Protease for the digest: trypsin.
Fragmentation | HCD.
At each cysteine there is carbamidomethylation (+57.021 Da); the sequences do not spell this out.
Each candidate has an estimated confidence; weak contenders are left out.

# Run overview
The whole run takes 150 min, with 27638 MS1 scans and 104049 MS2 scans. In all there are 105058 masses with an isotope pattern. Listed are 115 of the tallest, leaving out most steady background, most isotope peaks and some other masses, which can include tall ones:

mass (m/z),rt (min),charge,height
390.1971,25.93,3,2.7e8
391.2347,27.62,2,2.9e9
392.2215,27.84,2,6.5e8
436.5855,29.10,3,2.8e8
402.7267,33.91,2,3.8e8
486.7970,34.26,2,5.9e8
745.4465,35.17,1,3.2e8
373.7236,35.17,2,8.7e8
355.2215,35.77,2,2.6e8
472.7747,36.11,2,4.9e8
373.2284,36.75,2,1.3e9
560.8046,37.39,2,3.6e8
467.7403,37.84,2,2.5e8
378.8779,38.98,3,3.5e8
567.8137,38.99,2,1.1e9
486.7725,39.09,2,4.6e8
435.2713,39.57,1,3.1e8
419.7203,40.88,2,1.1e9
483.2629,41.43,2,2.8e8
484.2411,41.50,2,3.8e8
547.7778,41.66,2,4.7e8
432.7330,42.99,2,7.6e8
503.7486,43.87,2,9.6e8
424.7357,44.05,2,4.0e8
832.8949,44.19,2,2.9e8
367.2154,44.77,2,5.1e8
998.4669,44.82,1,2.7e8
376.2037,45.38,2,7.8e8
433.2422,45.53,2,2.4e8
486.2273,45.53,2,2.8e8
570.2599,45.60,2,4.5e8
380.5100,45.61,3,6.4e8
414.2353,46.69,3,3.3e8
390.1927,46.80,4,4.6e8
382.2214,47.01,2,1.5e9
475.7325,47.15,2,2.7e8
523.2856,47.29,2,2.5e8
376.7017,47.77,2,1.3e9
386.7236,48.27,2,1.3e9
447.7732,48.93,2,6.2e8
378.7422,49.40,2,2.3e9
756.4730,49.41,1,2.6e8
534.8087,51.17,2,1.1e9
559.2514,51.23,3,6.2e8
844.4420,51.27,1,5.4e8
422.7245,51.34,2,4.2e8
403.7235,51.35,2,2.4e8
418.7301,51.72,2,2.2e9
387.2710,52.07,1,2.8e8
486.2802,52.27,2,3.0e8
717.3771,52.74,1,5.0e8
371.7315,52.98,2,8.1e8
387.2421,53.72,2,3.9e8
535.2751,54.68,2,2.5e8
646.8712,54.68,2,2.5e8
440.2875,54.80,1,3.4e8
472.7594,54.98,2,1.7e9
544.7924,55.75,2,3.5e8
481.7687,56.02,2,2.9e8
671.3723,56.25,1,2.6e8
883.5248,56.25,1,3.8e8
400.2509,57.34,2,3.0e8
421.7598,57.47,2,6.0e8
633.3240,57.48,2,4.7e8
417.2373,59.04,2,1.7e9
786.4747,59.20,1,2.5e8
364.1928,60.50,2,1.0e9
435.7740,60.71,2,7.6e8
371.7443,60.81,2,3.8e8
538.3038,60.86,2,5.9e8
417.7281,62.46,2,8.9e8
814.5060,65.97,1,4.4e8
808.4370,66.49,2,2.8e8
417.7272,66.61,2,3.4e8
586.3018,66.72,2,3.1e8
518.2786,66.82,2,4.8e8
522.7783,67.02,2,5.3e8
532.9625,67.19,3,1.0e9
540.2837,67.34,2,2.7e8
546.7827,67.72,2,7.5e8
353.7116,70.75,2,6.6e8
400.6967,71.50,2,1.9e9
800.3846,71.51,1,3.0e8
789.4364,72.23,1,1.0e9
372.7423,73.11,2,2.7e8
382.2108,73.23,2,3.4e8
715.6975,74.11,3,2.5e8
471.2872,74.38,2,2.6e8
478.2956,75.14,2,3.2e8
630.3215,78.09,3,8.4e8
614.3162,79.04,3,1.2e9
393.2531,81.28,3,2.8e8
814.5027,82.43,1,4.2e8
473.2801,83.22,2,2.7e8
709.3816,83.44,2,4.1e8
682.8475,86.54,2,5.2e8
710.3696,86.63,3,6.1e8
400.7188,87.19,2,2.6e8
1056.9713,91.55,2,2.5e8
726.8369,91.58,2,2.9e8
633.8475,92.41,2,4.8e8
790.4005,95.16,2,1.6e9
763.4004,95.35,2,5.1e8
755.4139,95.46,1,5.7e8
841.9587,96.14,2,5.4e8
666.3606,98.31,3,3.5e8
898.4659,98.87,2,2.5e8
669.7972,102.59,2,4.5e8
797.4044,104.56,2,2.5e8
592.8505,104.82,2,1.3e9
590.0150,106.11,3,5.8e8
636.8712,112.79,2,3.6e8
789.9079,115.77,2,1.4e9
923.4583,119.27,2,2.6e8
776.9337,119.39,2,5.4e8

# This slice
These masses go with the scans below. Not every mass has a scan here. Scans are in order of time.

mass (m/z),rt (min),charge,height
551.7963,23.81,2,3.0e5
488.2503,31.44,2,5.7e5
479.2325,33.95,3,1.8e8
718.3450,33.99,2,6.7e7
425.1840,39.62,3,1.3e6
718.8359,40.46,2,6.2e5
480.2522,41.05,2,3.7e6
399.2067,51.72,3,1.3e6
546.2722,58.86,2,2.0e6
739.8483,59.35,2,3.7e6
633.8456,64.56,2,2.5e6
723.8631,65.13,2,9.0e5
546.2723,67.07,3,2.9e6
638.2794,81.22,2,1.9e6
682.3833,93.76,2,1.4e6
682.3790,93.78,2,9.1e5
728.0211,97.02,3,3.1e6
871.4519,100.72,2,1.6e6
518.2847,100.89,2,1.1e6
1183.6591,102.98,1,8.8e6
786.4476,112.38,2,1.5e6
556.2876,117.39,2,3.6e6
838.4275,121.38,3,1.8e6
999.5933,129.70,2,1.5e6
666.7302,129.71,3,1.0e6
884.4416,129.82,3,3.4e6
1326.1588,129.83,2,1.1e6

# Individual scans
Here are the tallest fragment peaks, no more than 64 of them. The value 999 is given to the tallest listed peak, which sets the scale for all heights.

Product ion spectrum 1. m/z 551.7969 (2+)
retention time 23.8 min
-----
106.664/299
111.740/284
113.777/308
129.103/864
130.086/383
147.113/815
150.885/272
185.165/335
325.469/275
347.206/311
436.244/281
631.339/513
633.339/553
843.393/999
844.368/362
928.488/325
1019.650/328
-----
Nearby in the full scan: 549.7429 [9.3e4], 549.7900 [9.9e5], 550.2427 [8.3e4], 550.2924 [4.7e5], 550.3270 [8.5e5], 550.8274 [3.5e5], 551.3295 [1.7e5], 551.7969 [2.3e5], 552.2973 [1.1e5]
Interpretation: no reliable match

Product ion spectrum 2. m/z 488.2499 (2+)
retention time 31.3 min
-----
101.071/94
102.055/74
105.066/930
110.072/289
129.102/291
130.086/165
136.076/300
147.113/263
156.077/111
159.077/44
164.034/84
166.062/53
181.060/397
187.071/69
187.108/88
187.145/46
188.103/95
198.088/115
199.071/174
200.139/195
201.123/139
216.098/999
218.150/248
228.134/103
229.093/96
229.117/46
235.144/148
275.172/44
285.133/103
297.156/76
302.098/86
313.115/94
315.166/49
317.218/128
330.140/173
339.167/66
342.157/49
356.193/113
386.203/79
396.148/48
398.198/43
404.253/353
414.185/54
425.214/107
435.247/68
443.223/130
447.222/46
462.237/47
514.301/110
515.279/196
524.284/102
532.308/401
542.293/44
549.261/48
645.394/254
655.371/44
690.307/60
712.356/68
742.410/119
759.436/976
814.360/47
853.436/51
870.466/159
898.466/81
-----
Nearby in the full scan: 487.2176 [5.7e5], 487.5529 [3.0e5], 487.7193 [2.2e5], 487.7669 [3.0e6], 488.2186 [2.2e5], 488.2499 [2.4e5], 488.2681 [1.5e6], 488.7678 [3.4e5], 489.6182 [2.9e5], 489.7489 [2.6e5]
Interpretation: NNVVSPAM[Oxidation]K
Assignment confidence: 0.55
Fragment ions: 129.102 [y1-H2O], 130.086 [y1-NH3], 147.113 [y1], 229.093 [b2], 462.237 [y4], 549.261 [y5]

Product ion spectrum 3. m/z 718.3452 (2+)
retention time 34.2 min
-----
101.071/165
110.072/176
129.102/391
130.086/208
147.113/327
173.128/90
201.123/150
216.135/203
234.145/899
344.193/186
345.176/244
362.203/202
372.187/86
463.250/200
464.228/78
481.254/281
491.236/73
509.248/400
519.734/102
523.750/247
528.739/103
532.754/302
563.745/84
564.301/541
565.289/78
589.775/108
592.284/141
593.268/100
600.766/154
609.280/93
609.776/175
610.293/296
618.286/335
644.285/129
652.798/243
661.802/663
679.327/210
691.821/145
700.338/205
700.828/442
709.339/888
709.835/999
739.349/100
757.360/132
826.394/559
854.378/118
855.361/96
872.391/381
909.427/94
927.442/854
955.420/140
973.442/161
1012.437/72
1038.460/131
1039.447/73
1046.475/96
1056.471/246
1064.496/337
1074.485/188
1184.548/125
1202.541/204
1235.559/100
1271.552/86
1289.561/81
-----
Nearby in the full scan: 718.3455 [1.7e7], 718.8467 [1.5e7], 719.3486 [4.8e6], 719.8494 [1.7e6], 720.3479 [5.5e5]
Interpretation: LSGNHTFDTTQSK
Assignment confidence: 0.99
Fragment ions: 101.071 [Imm-Q], 110.072 [Imm-H], 129.102 [y1-H2O], 130.086 [y1-NH3], 147.113 [y1], 173.128 [a2], 201.123 [b2], 216.135 [y2-H2O], 234.145 [y2], 344.193 [y3-H2O], 345.176 [y3-NH3], 362.203 [y3], 372.187 [b4], 463.250 [y4], 464.228 [y8²⁺], 481.254 [a5], 491.236 [b5-H2O], 509.248 [b5], 523.750 [y9-H2O²⁺], 528.739 [b10-H2O²⁺], 532.754 [y9²⁺], 564.301 [y5], 589.775 [y10²⁺], 592.284 [b6-H2O], 593.268 [b6-NH3], 609.280 [y11-H2O²⁺], 609.776 [y11-NH3²⁺], 610.293 [b6], 618.286 [y11²⁺], 652.798 [y12-H2O²⁺], 661.802 [y12²⁺], 679.327 [y6], 709.339 [p-H2O²⁺], 709.835 [p-NH3²⁺], 739.349 [b7-H2O], 757.360 [b7], 826.394 [y7], 854.378 [b8-H2O], 855.361 [b8-NH3], 872.391 [b8], 909.427 [y8-H2O], 927.442 [y8], 955.420 [b9-H2O], 973.442 [b9], 1056.471 [b10-H2O], 1064.496 [y9], 1074.485 [b10], 1202.541 [b11], 1235.559 [y11], 1271.552 [b12-H2O]

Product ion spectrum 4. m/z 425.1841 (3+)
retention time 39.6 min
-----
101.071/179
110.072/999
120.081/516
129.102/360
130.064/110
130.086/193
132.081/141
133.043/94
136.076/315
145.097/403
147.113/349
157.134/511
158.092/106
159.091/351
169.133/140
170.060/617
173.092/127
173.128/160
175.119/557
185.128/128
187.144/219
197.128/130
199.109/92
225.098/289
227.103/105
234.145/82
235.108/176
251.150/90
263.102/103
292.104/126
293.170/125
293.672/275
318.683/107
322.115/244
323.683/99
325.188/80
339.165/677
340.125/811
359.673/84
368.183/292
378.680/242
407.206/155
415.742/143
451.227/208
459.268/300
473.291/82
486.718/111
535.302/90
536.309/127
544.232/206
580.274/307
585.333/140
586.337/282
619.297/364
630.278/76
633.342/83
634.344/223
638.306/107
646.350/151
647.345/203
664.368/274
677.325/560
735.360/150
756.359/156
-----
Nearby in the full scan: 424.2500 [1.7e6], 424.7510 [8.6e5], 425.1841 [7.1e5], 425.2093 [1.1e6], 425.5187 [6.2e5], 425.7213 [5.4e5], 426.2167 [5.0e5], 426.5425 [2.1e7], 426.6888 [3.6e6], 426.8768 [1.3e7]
Interpretation: WDSEHCGGGLR
Assignment confidence: 0.99
Fragment ions: 110.072 [Imm-H], 133.043 [Imm-C(cam)], 158.092 [y1-NH3], 159.091 [Imm-W], 175.119 [y1], 378.680 [y7²⁺], 459.268 [y5], 486.718 [y9²⁺], 544.232 [y10²⁺], 619.297 [y6], 756.359 [y7]

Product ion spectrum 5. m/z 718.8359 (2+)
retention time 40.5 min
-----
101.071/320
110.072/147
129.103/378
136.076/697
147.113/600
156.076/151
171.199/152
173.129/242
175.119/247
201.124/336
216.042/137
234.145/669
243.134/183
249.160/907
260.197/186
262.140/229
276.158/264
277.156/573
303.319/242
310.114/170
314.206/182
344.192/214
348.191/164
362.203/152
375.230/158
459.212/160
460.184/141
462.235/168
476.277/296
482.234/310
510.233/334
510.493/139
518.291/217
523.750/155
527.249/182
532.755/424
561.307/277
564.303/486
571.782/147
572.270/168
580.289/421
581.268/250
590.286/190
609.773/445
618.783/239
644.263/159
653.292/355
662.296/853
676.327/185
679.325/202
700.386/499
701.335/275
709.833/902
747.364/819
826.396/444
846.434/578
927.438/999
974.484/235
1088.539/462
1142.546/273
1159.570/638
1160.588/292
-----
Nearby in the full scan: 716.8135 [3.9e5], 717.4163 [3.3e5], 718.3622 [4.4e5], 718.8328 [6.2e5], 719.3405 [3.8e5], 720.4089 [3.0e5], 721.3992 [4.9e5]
Relative to scan 3, this peptide measures about 0.98 Da heavier. Shared peaks include scan 3's y1, y2, y3, y5, y6, y7, y8 and y9²⁺. Shifted by that mass, divided by the ion's charge: scan 3's b5 to 510.233, y11²⁺ to 618.783, y12²⁺ to 662.296.
Interpretation: LSGN[Deamidated]HTFDTTQSK
Assignment confidence: 0.98
Fragment ions: 101.071 [Imm-Q], 110.072 [Imm-H], 129.103 [y1-H2O], 147.113 [y1], 173.129 [a2], 201.124 [b2], 234.145 [y2], 310.114 [int(GN[Deamidated]H)], 344.192 [y3-H2O], 362.203 [y3], 482.234 [a5], 510.233 [b5], 523.750 [y9-H2O²⁺], 532.755 [y9²⁺], 564.303 [y5], 581.268 [y10-H2O²⁺], 609.773 [y11-H2O²⁺], 618.783 [y11²⁺], 653.292 [y12-H2O²⁺], 662.296 [y12²⁺], 679.325 [y6], 709.833 [p-H2O²⁺], 826.396 [y7], 927.438 [y8]

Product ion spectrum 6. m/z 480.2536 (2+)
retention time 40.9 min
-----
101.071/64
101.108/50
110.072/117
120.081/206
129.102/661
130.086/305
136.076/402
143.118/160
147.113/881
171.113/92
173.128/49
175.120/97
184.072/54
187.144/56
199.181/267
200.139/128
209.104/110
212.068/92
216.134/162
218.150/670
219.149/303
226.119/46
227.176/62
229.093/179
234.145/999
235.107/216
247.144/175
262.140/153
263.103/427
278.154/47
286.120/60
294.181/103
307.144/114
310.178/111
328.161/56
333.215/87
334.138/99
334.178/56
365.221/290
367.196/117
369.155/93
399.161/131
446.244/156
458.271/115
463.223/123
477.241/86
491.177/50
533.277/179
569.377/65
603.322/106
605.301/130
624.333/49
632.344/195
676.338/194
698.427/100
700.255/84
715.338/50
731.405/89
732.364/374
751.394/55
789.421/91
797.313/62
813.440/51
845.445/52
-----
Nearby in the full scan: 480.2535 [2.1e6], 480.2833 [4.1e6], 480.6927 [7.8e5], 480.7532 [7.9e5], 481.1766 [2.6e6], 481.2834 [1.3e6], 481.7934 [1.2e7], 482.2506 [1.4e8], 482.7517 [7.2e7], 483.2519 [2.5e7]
Interpretation: NNVVSPAMK
Assignment confidence: 0.99
Fragment ions: 101.108 [Imm-K], 129.102 [y1-H2O], 130.086 [y1-NH3], 147.113 [y1], 212.068 [b2-NH3], 229.093 [b2], 278.154 [y2], 328.161 [b3], 446.244 [y4], 533.277 [y5], 632.344 [y6], 731.405 [y7]

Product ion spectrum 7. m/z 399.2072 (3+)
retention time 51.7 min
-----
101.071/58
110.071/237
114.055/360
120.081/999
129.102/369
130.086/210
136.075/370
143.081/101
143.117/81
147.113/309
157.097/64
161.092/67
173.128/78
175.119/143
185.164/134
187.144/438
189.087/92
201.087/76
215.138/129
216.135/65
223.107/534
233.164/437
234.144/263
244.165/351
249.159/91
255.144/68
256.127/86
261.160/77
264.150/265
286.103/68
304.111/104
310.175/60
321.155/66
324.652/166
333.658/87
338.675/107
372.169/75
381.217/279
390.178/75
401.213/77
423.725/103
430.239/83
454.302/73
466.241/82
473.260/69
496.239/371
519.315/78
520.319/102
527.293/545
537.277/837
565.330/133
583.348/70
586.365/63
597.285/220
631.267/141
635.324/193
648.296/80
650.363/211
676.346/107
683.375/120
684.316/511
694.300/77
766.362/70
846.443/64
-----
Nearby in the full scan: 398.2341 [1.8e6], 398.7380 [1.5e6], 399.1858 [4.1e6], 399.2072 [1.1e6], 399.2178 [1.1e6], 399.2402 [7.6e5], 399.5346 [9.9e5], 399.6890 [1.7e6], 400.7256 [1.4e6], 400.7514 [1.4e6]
Interpretation: SYVGIHSTGFK
Assignment confidence: 0.45
Fragment ions: 110.071 [Imm-H], 120.081 [Imm-F], 129.102 [y1-H2O], 130.086 [y1-NH3], 136.075 [Imm-Y], 147.113 [y1], 223.107 [a2], 338.675 [y6²⁺], 423.725 [y8²⁺], 473.260 [y9²⁺], 676.346 [y6], 846.443 [y8]

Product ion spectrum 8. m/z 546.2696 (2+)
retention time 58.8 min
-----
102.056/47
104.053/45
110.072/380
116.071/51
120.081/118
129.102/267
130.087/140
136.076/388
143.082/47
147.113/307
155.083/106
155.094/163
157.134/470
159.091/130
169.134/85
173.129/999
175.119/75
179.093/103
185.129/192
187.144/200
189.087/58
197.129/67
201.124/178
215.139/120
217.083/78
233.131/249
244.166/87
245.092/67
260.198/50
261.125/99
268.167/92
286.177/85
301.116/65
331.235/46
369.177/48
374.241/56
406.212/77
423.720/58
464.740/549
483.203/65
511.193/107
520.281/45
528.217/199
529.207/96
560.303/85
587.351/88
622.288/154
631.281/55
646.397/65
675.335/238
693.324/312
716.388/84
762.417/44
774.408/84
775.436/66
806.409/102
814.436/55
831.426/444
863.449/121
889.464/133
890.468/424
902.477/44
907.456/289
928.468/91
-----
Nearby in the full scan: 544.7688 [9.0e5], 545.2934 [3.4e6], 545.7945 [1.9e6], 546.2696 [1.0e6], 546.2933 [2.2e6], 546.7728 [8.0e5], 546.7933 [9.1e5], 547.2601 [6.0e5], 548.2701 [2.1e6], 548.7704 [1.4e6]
Interpretation: YPGVDADNIK
Assignment confidence: 0.99
Fragment ions: 129.102 [y1-H2O], 130.087 [y1-NH3], 136.076 [Imm-Y], 147.113 [y1], 233.131 [a2], 260.198 [y2], 261.125 [b2], 301.116 [int(ADN)], 369.177 [int(PGVD)], 374.241 [y3], 464.740 [y9²⁺], 560.303 [y5], 675.335 [y6], 774.408 [y7], 831.426 [y8], 928.468 [y9]

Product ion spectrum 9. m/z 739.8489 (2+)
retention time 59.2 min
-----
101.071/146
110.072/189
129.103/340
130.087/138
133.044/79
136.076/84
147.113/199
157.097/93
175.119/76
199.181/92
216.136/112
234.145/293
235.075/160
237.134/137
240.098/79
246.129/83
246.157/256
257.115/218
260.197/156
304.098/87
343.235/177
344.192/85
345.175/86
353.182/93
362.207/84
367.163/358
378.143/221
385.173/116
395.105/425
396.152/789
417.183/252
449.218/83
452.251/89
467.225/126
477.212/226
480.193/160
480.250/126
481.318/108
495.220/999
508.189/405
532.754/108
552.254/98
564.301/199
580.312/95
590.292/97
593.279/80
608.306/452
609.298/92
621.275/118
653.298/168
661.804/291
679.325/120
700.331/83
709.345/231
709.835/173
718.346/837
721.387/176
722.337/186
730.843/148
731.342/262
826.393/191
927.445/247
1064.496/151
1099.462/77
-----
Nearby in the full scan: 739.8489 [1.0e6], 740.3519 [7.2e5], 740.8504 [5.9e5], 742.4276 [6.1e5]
Relative to scan 3, the neutral mass is about 43.01 Da heavier. Recurring here: scan 3's y3, y5, y6, y7, y8, y9, y9²⁺ and y12²⁺. Shifted by that mass: scan 3's b5 to 552.254, b6 to 653.298.
Interpretation: [Carbamyl]-LSGNHTFDTTQSK
Assignment confidence: 0.90
Fragment ions: 101.071 [Imm-Q], 110.072 [Imm-H], 129.103 [a1], 130.087 [y1-NH3], 147.113 [y1], 157.097 [b1], 216.136 [a2], 234.145 [y2], 344.192 [y3-H2O], 345.175 [y3-NH3], 362.207 [y3], 532.754 [y9²⁺], 552.254 [b5], 564.301 [y5], 653.298 [b6], 661.804 [y12²⁺], 679.325 [y6], 730.843 [p-H2O²⁺], 731.342 [p-NH3²⁺], 826.393 [y7], 927.445 [y8], 1064.496 [y9]

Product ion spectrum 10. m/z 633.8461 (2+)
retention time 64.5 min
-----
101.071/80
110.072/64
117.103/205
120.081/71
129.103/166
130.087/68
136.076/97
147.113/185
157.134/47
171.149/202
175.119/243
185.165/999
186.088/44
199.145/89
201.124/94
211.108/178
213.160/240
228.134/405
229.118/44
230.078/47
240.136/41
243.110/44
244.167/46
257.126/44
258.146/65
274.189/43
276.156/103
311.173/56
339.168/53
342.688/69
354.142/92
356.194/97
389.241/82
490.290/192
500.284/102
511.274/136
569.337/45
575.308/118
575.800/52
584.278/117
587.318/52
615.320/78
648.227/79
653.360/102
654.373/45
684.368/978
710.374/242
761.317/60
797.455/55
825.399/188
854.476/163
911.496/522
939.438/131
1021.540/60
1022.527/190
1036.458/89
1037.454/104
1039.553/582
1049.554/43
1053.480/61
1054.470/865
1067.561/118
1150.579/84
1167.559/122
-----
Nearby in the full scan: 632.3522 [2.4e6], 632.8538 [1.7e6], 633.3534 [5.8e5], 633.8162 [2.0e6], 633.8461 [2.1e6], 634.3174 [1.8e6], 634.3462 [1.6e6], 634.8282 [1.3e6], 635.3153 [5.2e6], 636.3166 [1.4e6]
Interpretation: VQQGGLPSPIDR
Assignment confidence: 0.99
Fragment ions: 101.071 [Imm-Q], 175.119 [y1], 186.088 [int(QG)], 201.124 [int(ID-CO)], 211.108 [b2-NH3], 228.134 [b2], 229.118 [int(ID)], 243.110 [int(QGG)], 257.126 [int(QQ)], 339.168 [b3-NH3], 342.688 [y6²⁺], 356.194 [b3], 500.284 [y4], 511.274 [y10-H2O²⁺], 575.308 [y11-H2O²⁺], 575.800 [y11-NH3²⁺], 587.318 [y5], 684.368 [y6], 797.455 [y7], 854.476 [y8], 911.496 [y9], 1021.540 [y10-H2O], 1022.527 [y10-NH3], 1039.553 [y10], 1150.579 [y11-NH3]

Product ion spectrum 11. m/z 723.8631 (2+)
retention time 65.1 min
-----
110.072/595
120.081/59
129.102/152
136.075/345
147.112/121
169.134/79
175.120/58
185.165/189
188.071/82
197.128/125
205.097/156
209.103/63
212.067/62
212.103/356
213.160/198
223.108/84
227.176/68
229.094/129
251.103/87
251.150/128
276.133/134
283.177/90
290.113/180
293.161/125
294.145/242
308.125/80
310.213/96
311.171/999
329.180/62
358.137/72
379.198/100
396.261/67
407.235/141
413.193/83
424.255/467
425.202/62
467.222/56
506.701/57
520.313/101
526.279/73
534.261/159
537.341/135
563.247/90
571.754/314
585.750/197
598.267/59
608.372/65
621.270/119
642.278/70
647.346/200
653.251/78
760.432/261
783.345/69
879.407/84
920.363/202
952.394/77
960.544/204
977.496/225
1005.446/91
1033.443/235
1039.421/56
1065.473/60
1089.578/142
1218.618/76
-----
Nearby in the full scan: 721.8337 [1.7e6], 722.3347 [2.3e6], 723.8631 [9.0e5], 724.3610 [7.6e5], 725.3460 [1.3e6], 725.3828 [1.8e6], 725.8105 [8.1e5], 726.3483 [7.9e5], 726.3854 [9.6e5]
Interpretation: NNEESILITNGSR
Assignment confidence: 0.90
Fragment ions: 175.120 [y1], 212.067 [b2-NH3], 229.094 [b2], 358.137 [b3], 534.261 [y5], 647.346 [y6], 760.432 [y7], 783.345 [b7-NH3], 960.544 [y9], 1089.578 [y10], 1218.618 [y11]

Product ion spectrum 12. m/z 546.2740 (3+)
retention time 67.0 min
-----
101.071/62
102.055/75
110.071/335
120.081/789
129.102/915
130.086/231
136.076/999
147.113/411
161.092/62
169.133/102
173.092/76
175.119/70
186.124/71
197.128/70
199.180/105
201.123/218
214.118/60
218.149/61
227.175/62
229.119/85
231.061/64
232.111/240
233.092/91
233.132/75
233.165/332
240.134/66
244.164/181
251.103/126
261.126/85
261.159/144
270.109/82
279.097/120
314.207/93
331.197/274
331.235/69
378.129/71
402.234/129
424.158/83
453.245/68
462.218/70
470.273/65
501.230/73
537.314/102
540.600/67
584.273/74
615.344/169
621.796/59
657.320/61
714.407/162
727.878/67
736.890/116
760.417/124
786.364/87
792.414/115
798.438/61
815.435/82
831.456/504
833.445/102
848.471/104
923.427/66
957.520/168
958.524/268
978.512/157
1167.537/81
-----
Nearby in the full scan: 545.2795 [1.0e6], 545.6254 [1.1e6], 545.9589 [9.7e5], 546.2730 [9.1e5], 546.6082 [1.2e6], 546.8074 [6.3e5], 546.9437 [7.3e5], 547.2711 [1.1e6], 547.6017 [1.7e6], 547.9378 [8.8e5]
Interpretation: KQNVPFHEFDTFK
Assignment confidence: 0.99
Fragment ions: 101.071 [Imm-Q], 102.055 [Imm-E], 110.071 [Imm-H], 120.081 [b2-H2O²⁺], 129.102 [y1-H2O], 130.086 [y1-NH3], 147.113 [y1], 240.134 [b2-NH3], 453.245 [b4-NH3], 462.218 [y7²⁺], 470.273 [b4], 540.600 [p-NH3³⁺], 584.273 [y9²⁺], 621.796 [b10²⁺], 657.320 [y5], 714.407 [b6], 786.364 [y6], 833.445 [b7-H2O], 923.427 [y7], 1167.537 [y9]
Probably mixed in: DDFVNVAPSK, charge 2, m/z 546.27; its peaks: 231.061 [b2], 331.197 [y3], 378.129 [b3], 402.234 [y4], 615.344 [y6]

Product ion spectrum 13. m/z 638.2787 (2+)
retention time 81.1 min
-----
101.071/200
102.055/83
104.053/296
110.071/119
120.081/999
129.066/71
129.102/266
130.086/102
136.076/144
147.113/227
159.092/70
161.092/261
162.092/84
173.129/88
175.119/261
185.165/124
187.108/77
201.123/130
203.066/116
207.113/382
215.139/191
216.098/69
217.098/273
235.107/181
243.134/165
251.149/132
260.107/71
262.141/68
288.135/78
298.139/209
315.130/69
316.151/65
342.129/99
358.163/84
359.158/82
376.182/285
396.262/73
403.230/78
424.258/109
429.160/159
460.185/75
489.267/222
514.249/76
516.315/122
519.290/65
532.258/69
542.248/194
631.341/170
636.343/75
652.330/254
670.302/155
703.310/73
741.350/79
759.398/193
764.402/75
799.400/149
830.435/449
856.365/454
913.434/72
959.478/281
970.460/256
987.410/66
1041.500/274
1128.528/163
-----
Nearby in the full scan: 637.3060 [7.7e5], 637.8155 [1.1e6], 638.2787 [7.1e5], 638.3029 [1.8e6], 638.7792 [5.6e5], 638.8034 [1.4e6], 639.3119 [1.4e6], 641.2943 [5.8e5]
Interpretation: SPEDIQADMQAA
Assignment confidence: 0.99
Fragment ions: 101.071 [Imm-Q], 102.055 [Imm-E], 104.053 [Imm-M], 161.092 [y2], 429.160 [b4], 514.249 [a5], 542.248 [b5], 670.302 [b6], 741.350 [b7], 856.365 [b8], 987.410 [b9]

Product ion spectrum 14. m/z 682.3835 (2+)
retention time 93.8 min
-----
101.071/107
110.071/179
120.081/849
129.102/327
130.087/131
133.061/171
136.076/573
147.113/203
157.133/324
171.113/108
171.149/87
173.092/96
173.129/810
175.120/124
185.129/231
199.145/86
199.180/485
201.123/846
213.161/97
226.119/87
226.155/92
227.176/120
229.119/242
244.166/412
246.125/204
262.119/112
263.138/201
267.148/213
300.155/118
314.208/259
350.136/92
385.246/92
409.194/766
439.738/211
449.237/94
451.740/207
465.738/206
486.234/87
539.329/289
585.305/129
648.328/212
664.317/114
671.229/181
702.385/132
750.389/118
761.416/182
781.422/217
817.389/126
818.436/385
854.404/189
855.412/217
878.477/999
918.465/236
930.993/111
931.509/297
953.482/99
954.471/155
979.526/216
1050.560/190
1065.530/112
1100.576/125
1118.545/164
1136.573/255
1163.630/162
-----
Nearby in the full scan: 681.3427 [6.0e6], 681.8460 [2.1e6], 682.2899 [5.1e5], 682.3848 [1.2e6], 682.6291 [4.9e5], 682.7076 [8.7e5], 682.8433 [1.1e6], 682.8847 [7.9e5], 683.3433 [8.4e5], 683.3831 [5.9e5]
Interpretation: TVLATPPYQVFK
Assignment confidence: 0.99
Fragment ions: 101.071 [Imm-Q], 120.081 [Imm-F], 129.102 [y1-H2O], 130.087 [y1-NH3], 136.076 [Imm-Y], 147.113 [y1], 173.129 [a2], 201.123 [b2], 314.208 [b3], 385.246 [b4], 439.738 [y7²⁺], 486.234 [int(PPYQ)], 585.305 [int(PPYQV)], 781.422 [y6], 878.477 [y7], 979.526 [y8], 1050.560 [y9]

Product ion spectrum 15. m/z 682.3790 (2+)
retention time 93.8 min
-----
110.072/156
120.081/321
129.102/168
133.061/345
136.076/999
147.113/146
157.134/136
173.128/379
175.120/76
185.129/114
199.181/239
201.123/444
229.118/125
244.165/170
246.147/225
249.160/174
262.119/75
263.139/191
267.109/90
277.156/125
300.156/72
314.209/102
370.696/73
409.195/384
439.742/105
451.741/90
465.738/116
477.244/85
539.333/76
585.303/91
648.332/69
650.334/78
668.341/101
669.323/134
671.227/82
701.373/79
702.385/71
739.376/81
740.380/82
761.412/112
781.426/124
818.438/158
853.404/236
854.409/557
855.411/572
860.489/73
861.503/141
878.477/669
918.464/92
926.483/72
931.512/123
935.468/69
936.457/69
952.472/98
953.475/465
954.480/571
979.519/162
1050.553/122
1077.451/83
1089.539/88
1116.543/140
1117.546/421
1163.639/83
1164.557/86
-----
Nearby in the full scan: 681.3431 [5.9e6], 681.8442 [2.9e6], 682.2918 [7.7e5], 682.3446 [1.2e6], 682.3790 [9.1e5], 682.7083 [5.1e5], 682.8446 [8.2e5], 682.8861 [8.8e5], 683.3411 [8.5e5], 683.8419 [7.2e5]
The same precursor as scan 14 and at about the same time. Shared peaks include that scan's b2, b3, y1, y6, y7, y7²⁺, y8 and y9.
Interpretation: TVLATPPYQVFK
Assignment confidence: 0.90
Fragment ions: 120.081 [Imm-F], 129.102 [y1-H2O], 136.076 [Imm-Y], 147.113 [y1], 173.128 [a2], 201.123 [b2], 277.156 [y2-NH3], 314.209 [b3], 439.742 [y7²⁺], 585.303 [int(PPYQV)], 781.426 [y6], 878.477 [y7], 979.519 [y8], 1050.553 [y9], 1163.639 [y10]

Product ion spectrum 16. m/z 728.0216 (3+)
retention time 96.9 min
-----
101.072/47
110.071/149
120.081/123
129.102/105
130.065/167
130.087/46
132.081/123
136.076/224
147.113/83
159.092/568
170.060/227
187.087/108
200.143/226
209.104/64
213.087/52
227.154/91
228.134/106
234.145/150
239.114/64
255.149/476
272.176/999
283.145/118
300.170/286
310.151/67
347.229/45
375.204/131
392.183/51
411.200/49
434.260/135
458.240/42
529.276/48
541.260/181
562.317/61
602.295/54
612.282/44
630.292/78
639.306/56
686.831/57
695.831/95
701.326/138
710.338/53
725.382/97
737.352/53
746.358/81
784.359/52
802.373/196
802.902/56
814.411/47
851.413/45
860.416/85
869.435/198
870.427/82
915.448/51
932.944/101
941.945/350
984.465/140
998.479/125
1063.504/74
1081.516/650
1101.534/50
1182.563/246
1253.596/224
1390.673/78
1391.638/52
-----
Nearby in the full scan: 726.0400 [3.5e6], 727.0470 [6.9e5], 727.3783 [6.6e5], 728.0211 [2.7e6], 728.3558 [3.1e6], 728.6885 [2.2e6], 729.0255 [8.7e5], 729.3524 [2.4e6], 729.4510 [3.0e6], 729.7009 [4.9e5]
Interpretation: WLYDITHATPDGSYQSLSK
Assignment confidence: 0.99
Fragment ions: 101.072 [Imm-Q], 110.071 [Imm-H], 129.102 [y1-H2O], 130.087 [y1-NH3], 136.076 [Imm-Y], 147.113 [y1], 159.092 [Imm-W], 209.104 [int(HA)], 213.087 [int(PD)], 234.145 [y2], 239.114 [int(TH)], 272.176 [a2], 300.170 [b2], 310.151 [int(THA)], 347.229 [y3], 392.183 [int(LYD)], 411.200 [int(THAT)], 434.260 [y4], 541.260 [y10²⁺], 562.317 [y5], 686.831 [y13-H2O²⁺], 695.831 [y13²⁺], 725.382 [y6], 737.352 [y14-H2O²⁺], 746.358 [y14²⁺], 802.902 [y15²⁺], 860.416 [y16²⁺], 869.435 [y8], 932.944 [y17-H2O²⁺], 941.945 [y17²⁺], 984.465 [y9], 998.479 [y18²⁺], 1063.504 [y10-H2O], 1081.516 [y10], 1101.534 [b9], 1182.563 [y11], 1253.596 [y12]

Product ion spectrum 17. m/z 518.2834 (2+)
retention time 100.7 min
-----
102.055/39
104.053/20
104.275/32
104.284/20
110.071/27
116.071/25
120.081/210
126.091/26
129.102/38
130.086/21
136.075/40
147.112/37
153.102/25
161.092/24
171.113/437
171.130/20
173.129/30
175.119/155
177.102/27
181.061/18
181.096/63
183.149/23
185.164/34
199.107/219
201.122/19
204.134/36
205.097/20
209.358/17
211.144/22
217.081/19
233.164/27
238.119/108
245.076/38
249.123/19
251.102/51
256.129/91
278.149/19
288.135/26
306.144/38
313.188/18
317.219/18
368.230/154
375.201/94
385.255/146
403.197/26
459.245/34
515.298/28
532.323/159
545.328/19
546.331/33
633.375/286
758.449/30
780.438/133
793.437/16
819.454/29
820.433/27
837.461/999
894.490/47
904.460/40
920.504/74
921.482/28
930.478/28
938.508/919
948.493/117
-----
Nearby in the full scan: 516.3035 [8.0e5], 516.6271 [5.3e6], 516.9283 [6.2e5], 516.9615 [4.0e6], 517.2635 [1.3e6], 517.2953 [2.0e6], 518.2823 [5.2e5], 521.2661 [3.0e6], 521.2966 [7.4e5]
Interpretation: PTGFTFPIR
Assignment confidence: 0.99
Fragment ions: 120.081 [Imm-F], 171.113 [a2], 175.119 [y1], 177.102 [int(GF-CO)], 181.096 [b2-H2O], 183.149 [int(PI-CO)], 199.107 [b2], 205.097 [int(GF)], 211.144 [int(PI)], 238.119 [b3-H2O], 249.123 [int(FT)], 256.129 [b3], 288.135 [int(TGF-H2O)], 306.144 [int(TGF)], 368.230 [y3-NH3], 375.201 [a4], 385.255 [y3], 403.197 [b4], 515.298 [y4-NH3], 532.323 [y4], 633.375 [y5], 780.438 [y6], 819.454 [y7-H2O], 820.433 [y7-NH3], 837.461 [y7], 920.504 [y8-H2O], 921.482 [y8-NH3], 938.508 [y8]

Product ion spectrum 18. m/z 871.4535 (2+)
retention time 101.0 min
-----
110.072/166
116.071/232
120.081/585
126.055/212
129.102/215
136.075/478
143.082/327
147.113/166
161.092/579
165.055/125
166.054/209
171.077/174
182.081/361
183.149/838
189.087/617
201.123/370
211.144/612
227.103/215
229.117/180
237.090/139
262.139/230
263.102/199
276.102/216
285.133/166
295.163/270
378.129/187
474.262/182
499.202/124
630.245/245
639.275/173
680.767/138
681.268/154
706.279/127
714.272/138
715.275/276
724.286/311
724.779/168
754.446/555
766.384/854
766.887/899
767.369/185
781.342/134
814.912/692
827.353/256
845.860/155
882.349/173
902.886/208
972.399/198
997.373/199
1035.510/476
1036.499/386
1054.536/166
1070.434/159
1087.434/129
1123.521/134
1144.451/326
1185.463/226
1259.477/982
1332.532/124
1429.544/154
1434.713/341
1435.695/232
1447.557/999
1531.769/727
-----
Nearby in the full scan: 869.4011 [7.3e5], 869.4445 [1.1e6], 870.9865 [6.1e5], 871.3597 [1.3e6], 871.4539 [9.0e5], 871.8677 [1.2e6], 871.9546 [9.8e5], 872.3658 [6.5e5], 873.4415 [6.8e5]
Interpretation: LPPPLTASNAEEFIDK
Assignment confidence: 0.90
Fragment ions: 120.081 [Imm-F], 129.102 [y1-H2O], 147.113 [y1], 183.149 [a2], 211.144 [b2], 262.139 [y2], 766.384 [y14²⁺], 766.887 [y14²⁺ 13C], 814.912 [y15²⁺], 1123.521 [y10], 1434.713 [y13], 1531.769 [y14]

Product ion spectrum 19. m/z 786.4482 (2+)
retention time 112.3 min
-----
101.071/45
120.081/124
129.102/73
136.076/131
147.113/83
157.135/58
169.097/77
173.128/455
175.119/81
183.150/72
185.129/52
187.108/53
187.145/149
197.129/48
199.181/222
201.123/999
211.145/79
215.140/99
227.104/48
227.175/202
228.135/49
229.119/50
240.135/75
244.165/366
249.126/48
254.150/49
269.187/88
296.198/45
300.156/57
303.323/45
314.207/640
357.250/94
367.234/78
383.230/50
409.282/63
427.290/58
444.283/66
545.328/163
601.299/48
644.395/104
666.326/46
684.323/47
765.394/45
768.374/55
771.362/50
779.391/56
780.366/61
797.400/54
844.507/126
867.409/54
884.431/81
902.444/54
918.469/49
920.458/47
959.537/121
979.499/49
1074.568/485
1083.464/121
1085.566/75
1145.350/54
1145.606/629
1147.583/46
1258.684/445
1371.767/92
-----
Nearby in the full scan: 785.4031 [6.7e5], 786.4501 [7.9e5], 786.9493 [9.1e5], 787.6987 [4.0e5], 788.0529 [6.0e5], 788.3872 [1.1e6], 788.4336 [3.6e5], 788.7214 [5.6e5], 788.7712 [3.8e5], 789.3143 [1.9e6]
Interpretation: SLILADDSIVTSLPK
Assignment confidence: 0.99
Fragment ions: 129.102 [y1-H2O], 147.113 [y1], 157.135 [int(LA-CO)], 173.128 [a2], 183.150 [int(LP-CO)], 185.129 [int(LA)], 199.181 [int(LI-CO)], 201.123 [b2], 211.145 [int(LP)], 227.175 [int(LI)], 244.165 [y2], 296.198 [b3-H2O], 300.156 [int(LAD)], 314.207 [b3], 357.250 [y3], 409.282 [b4-H2O], 427.290 [b4], 444.283 [y4], 545.328 [y5], 644.395 [y6], 797.400 [b8-H2O], 844.507 [y8], 959.537 [y9], 1074.568 [y10], 1145.606 [y11], 1258.684 [y12], 1371.767 [y13]

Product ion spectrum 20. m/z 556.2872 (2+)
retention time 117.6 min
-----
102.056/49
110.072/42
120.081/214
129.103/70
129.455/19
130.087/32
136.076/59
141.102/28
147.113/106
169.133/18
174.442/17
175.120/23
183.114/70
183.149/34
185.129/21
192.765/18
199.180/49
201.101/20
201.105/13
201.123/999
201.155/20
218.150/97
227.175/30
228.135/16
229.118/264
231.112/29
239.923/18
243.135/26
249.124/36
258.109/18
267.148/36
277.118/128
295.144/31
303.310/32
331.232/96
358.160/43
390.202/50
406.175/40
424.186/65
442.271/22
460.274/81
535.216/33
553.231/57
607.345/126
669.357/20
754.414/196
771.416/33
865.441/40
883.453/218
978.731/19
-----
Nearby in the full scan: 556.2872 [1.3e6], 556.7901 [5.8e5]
Interpretation: DLEFFELAK
Assignment confidence: 0.99
Fragment ions: 102.056 [Imm-E], 120.081 [Imm-F], 129.103 [y1-H2O], 130.087 [y1-NH3], 147.113 [y1], 185.129 [int(LA)], 201.123 [a2], 218.150 [y2], 229.118 [b2], 243.135 [int(LE)], 249.124 [int(EF-CO)], 267.148 [int(FF-CO)], 277.118 [int(EF)], 295.144 [int(FF)], 331.232 [y3], 358.160 [b3], 390.202 [int(LEF)], 406.175 [int(EFF-H2O)], 424.186 [int(EFF)], 460.274 [y4], 553.231 [int(EFFE)], 607.345 [y5], 754.414 [y6], 865.441 [y7-H2O], 883.453 [y7]

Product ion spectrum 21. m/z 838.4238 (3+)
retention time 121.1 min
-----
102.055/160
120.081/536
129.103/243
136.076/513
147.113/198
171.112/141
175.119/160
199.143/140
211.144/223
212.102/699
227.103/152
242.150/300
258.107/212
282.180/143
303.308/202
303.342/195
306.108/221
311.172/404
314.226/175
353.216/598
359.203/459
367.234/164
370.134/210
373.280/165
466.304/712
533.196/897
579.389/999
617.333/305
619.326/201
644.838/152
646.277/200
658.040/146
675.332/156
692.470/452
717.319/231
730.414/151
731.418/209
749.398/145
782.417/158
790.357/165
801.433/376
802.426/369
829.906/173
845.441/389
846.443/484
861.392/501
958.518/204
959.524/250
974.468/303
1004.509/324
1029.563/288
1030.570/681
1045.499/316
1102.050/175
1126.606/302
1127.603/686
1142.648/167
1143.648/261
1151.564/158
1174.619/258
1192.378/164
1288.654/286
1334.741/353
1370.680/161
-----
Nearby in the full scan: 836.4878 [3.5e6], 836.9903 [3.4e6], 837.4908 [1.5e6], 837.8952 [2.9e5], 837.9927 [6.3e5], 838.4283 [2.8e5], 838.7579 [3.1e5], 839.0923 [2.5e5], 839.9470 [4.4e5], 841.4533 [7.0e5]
Interpretation: PNVLSDDEELLNGLGSEIMKPSR
Assignment confidence: 0.90
Fragment ions: 102.055 [Imm-E], 175.119 [y1], 212.102 [b2], 311.172 [b3], 359.203 [y3], 644.838 [y12²⁺], 731.418 [y6], 749.398 [y14-NH3²⁺], 1004.509 [y9], 1045.499 [y19²⁺], 1102.050 [y20²⁺], 1151.564 [y21²⁺], 1174.619 [y11], 1288.654 [y12]

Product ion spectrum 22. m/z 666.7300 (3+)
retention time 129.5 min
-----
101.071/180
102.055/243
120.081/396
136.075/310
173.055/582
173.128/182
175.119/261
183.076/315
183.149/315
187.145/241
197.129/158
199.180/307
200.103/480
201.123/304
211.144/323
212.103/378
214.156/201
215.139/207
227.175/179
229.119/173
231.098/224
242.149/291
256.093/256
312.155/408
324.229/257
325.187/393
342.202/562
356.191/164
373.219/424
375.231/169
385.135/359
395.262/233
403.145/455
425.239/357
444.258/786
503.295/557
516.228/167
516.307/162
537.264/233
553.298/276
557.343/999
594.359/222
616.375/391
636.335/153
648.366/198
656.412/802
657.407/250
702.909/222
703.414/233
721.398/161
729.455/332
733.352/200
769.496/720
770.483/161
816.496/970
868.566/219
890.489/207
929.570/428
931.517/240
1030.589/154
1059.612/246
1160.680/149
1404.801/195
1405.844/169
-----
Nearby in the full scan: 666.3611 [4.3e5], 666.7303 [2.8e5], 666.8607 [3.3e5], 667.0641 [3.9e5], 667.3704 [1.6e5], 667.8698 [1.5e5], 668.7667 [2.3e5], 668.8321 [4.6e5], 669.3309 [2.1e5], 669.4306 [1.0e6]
Interpretation: AQPLLAPGDGPIVLVLAPTR
Assignment confidence: 0.90
Fragment ions: 101.071 [Imm-Q], 175.119 [y1], 183.076 [b2-NH3], 200.103 [b2], 324.229 [int(PLL)], 356.191 [y3-NH3], 373.219 [y3], 395.262 [int(PLLA)], 444.258 [y4], 537.264 [int(PGDGPI)], 557.343 [y5], 594.359 [b6], 656.412 [y6], 702.909 [y14²⁺], 703.414 [y14²⁺ 13C], 769.496 [y7], 868.566 [y8], 1404.801 [y14]

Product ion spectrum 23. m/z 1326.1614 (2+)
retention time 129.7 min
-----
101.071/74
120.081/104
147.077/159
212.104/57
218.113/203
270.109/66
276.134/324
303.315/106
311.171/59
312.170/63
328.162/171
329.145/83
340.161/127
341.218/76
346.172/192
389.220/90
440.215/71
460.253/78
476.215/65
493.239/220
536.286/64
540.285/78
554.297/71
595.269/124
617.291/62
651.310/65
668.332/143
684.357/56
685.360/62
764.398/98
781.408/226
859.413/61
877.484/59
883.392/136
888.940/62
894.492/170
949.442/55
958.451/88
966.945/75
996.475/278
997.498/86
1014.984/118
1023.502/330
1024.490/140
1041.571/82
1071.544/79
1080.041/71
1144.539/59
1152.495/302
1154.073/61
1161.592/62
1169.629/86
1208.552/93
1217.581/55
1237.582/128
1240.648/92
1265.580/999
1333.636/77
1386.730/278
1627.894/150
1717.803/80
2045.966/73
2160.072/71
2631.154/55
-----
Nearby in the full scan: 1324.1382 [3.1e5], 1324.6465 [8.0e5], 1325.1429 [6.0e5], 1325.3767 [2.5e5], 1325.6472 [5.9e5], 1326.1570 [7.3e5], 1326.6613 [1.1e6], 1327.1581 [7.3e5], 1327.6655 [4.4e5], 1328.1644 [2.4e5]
Interpretation: GPDPEVYQHEIPGGQLTNLLFQAQ
Assignment confidence: 0.90
Fragment ions: 101.071 [Imm-Q], 120.081 [Imm-F], 147.077 [y1], 212.104 [int(PGG)], 218.113 [y2], 270.109 [b3], 276.134 [int(FQ)], 328.162 [y3-H2O], 329.145 [y3-NH3], 340.161 [int(PGGQ)], 341.218 [int(NLL)], 346.172 [y3], 389.220 [int(LFQ)], 460.253 [int(LFQA)], 476.215 [y4-NH3], 493.239 [y4], 595.269 [b6], 617.291 [int(PEVYQ)], 859.413 [b16²⁺], 958.451 [b18-NH3²⁺], 966.945 [b18²⁺], 1014.984 [b19-NH3²⁺], 1023.502 [b19²⁺], 1071.544 [b20-NH3²⁺], 1080.041 [b20²⁺], 1152.495 [b10], 1217.581 [b22²⁺], 1237.582 [a11], 1265.580 [b11], 1386.730 [y13], 1717.803 [b16], 2045.966 [b19]

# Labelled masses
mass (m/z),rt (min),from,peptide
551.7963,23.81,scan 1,unknown
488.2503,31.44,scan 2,NNVVSPAM[Oxidation]K (uncertain)
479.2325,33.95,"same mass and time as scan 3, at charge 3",LSGNHTFDTTQSK
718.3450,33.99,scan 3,LSGNHTFDTTQSK
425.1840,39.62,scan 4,WDSEHCGGGLR
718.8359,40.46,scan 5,LSGN[Deamidated]HTFDTTQSK
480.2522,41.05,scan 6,NNVVSPAMK
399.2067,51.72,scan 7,SYVGIHSTGFK (only a guess)
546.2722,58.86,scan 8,YPGVDADNIK
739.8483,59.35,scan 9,[Carbamyl]-LSGNHTFDTTQSK
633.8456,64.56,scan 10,VQQGGLPSPIDR
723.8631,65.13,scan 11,NNEESILITNGSR
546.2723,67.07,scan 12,KQNVPFHEFDTFK
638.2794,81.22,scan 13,SPEDIQADMQAA
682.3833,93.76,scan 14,TVLATPPYQVFK
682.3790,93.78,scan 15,TVLATPPYQVFK
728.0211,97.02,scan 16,WLYDITHATPDGSYQSLSK
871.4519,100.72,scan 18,LPPPLTASNAEEFIDK
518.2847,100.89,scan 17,PTGFTFPIR
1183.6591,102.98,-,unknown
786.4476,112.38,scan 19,SLILADDSIVTSLPK
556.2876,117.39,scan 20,DLEFFELAK
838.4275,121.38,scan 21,PNVLSDDEELLNGLGSEIMKPSR
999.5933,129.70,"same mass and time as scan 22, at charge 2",AQPLLAPGDGPIVLVLAPTR
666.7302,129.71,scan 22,AQPLLAPGDGPIVLVLAPTR
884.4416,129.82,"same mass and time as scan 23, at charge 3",GPDPEVYQHEIPGGQLTNLLFQAQ
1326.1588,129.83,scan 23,GPDPEVYQHEIPGGQLTNLLFQAQ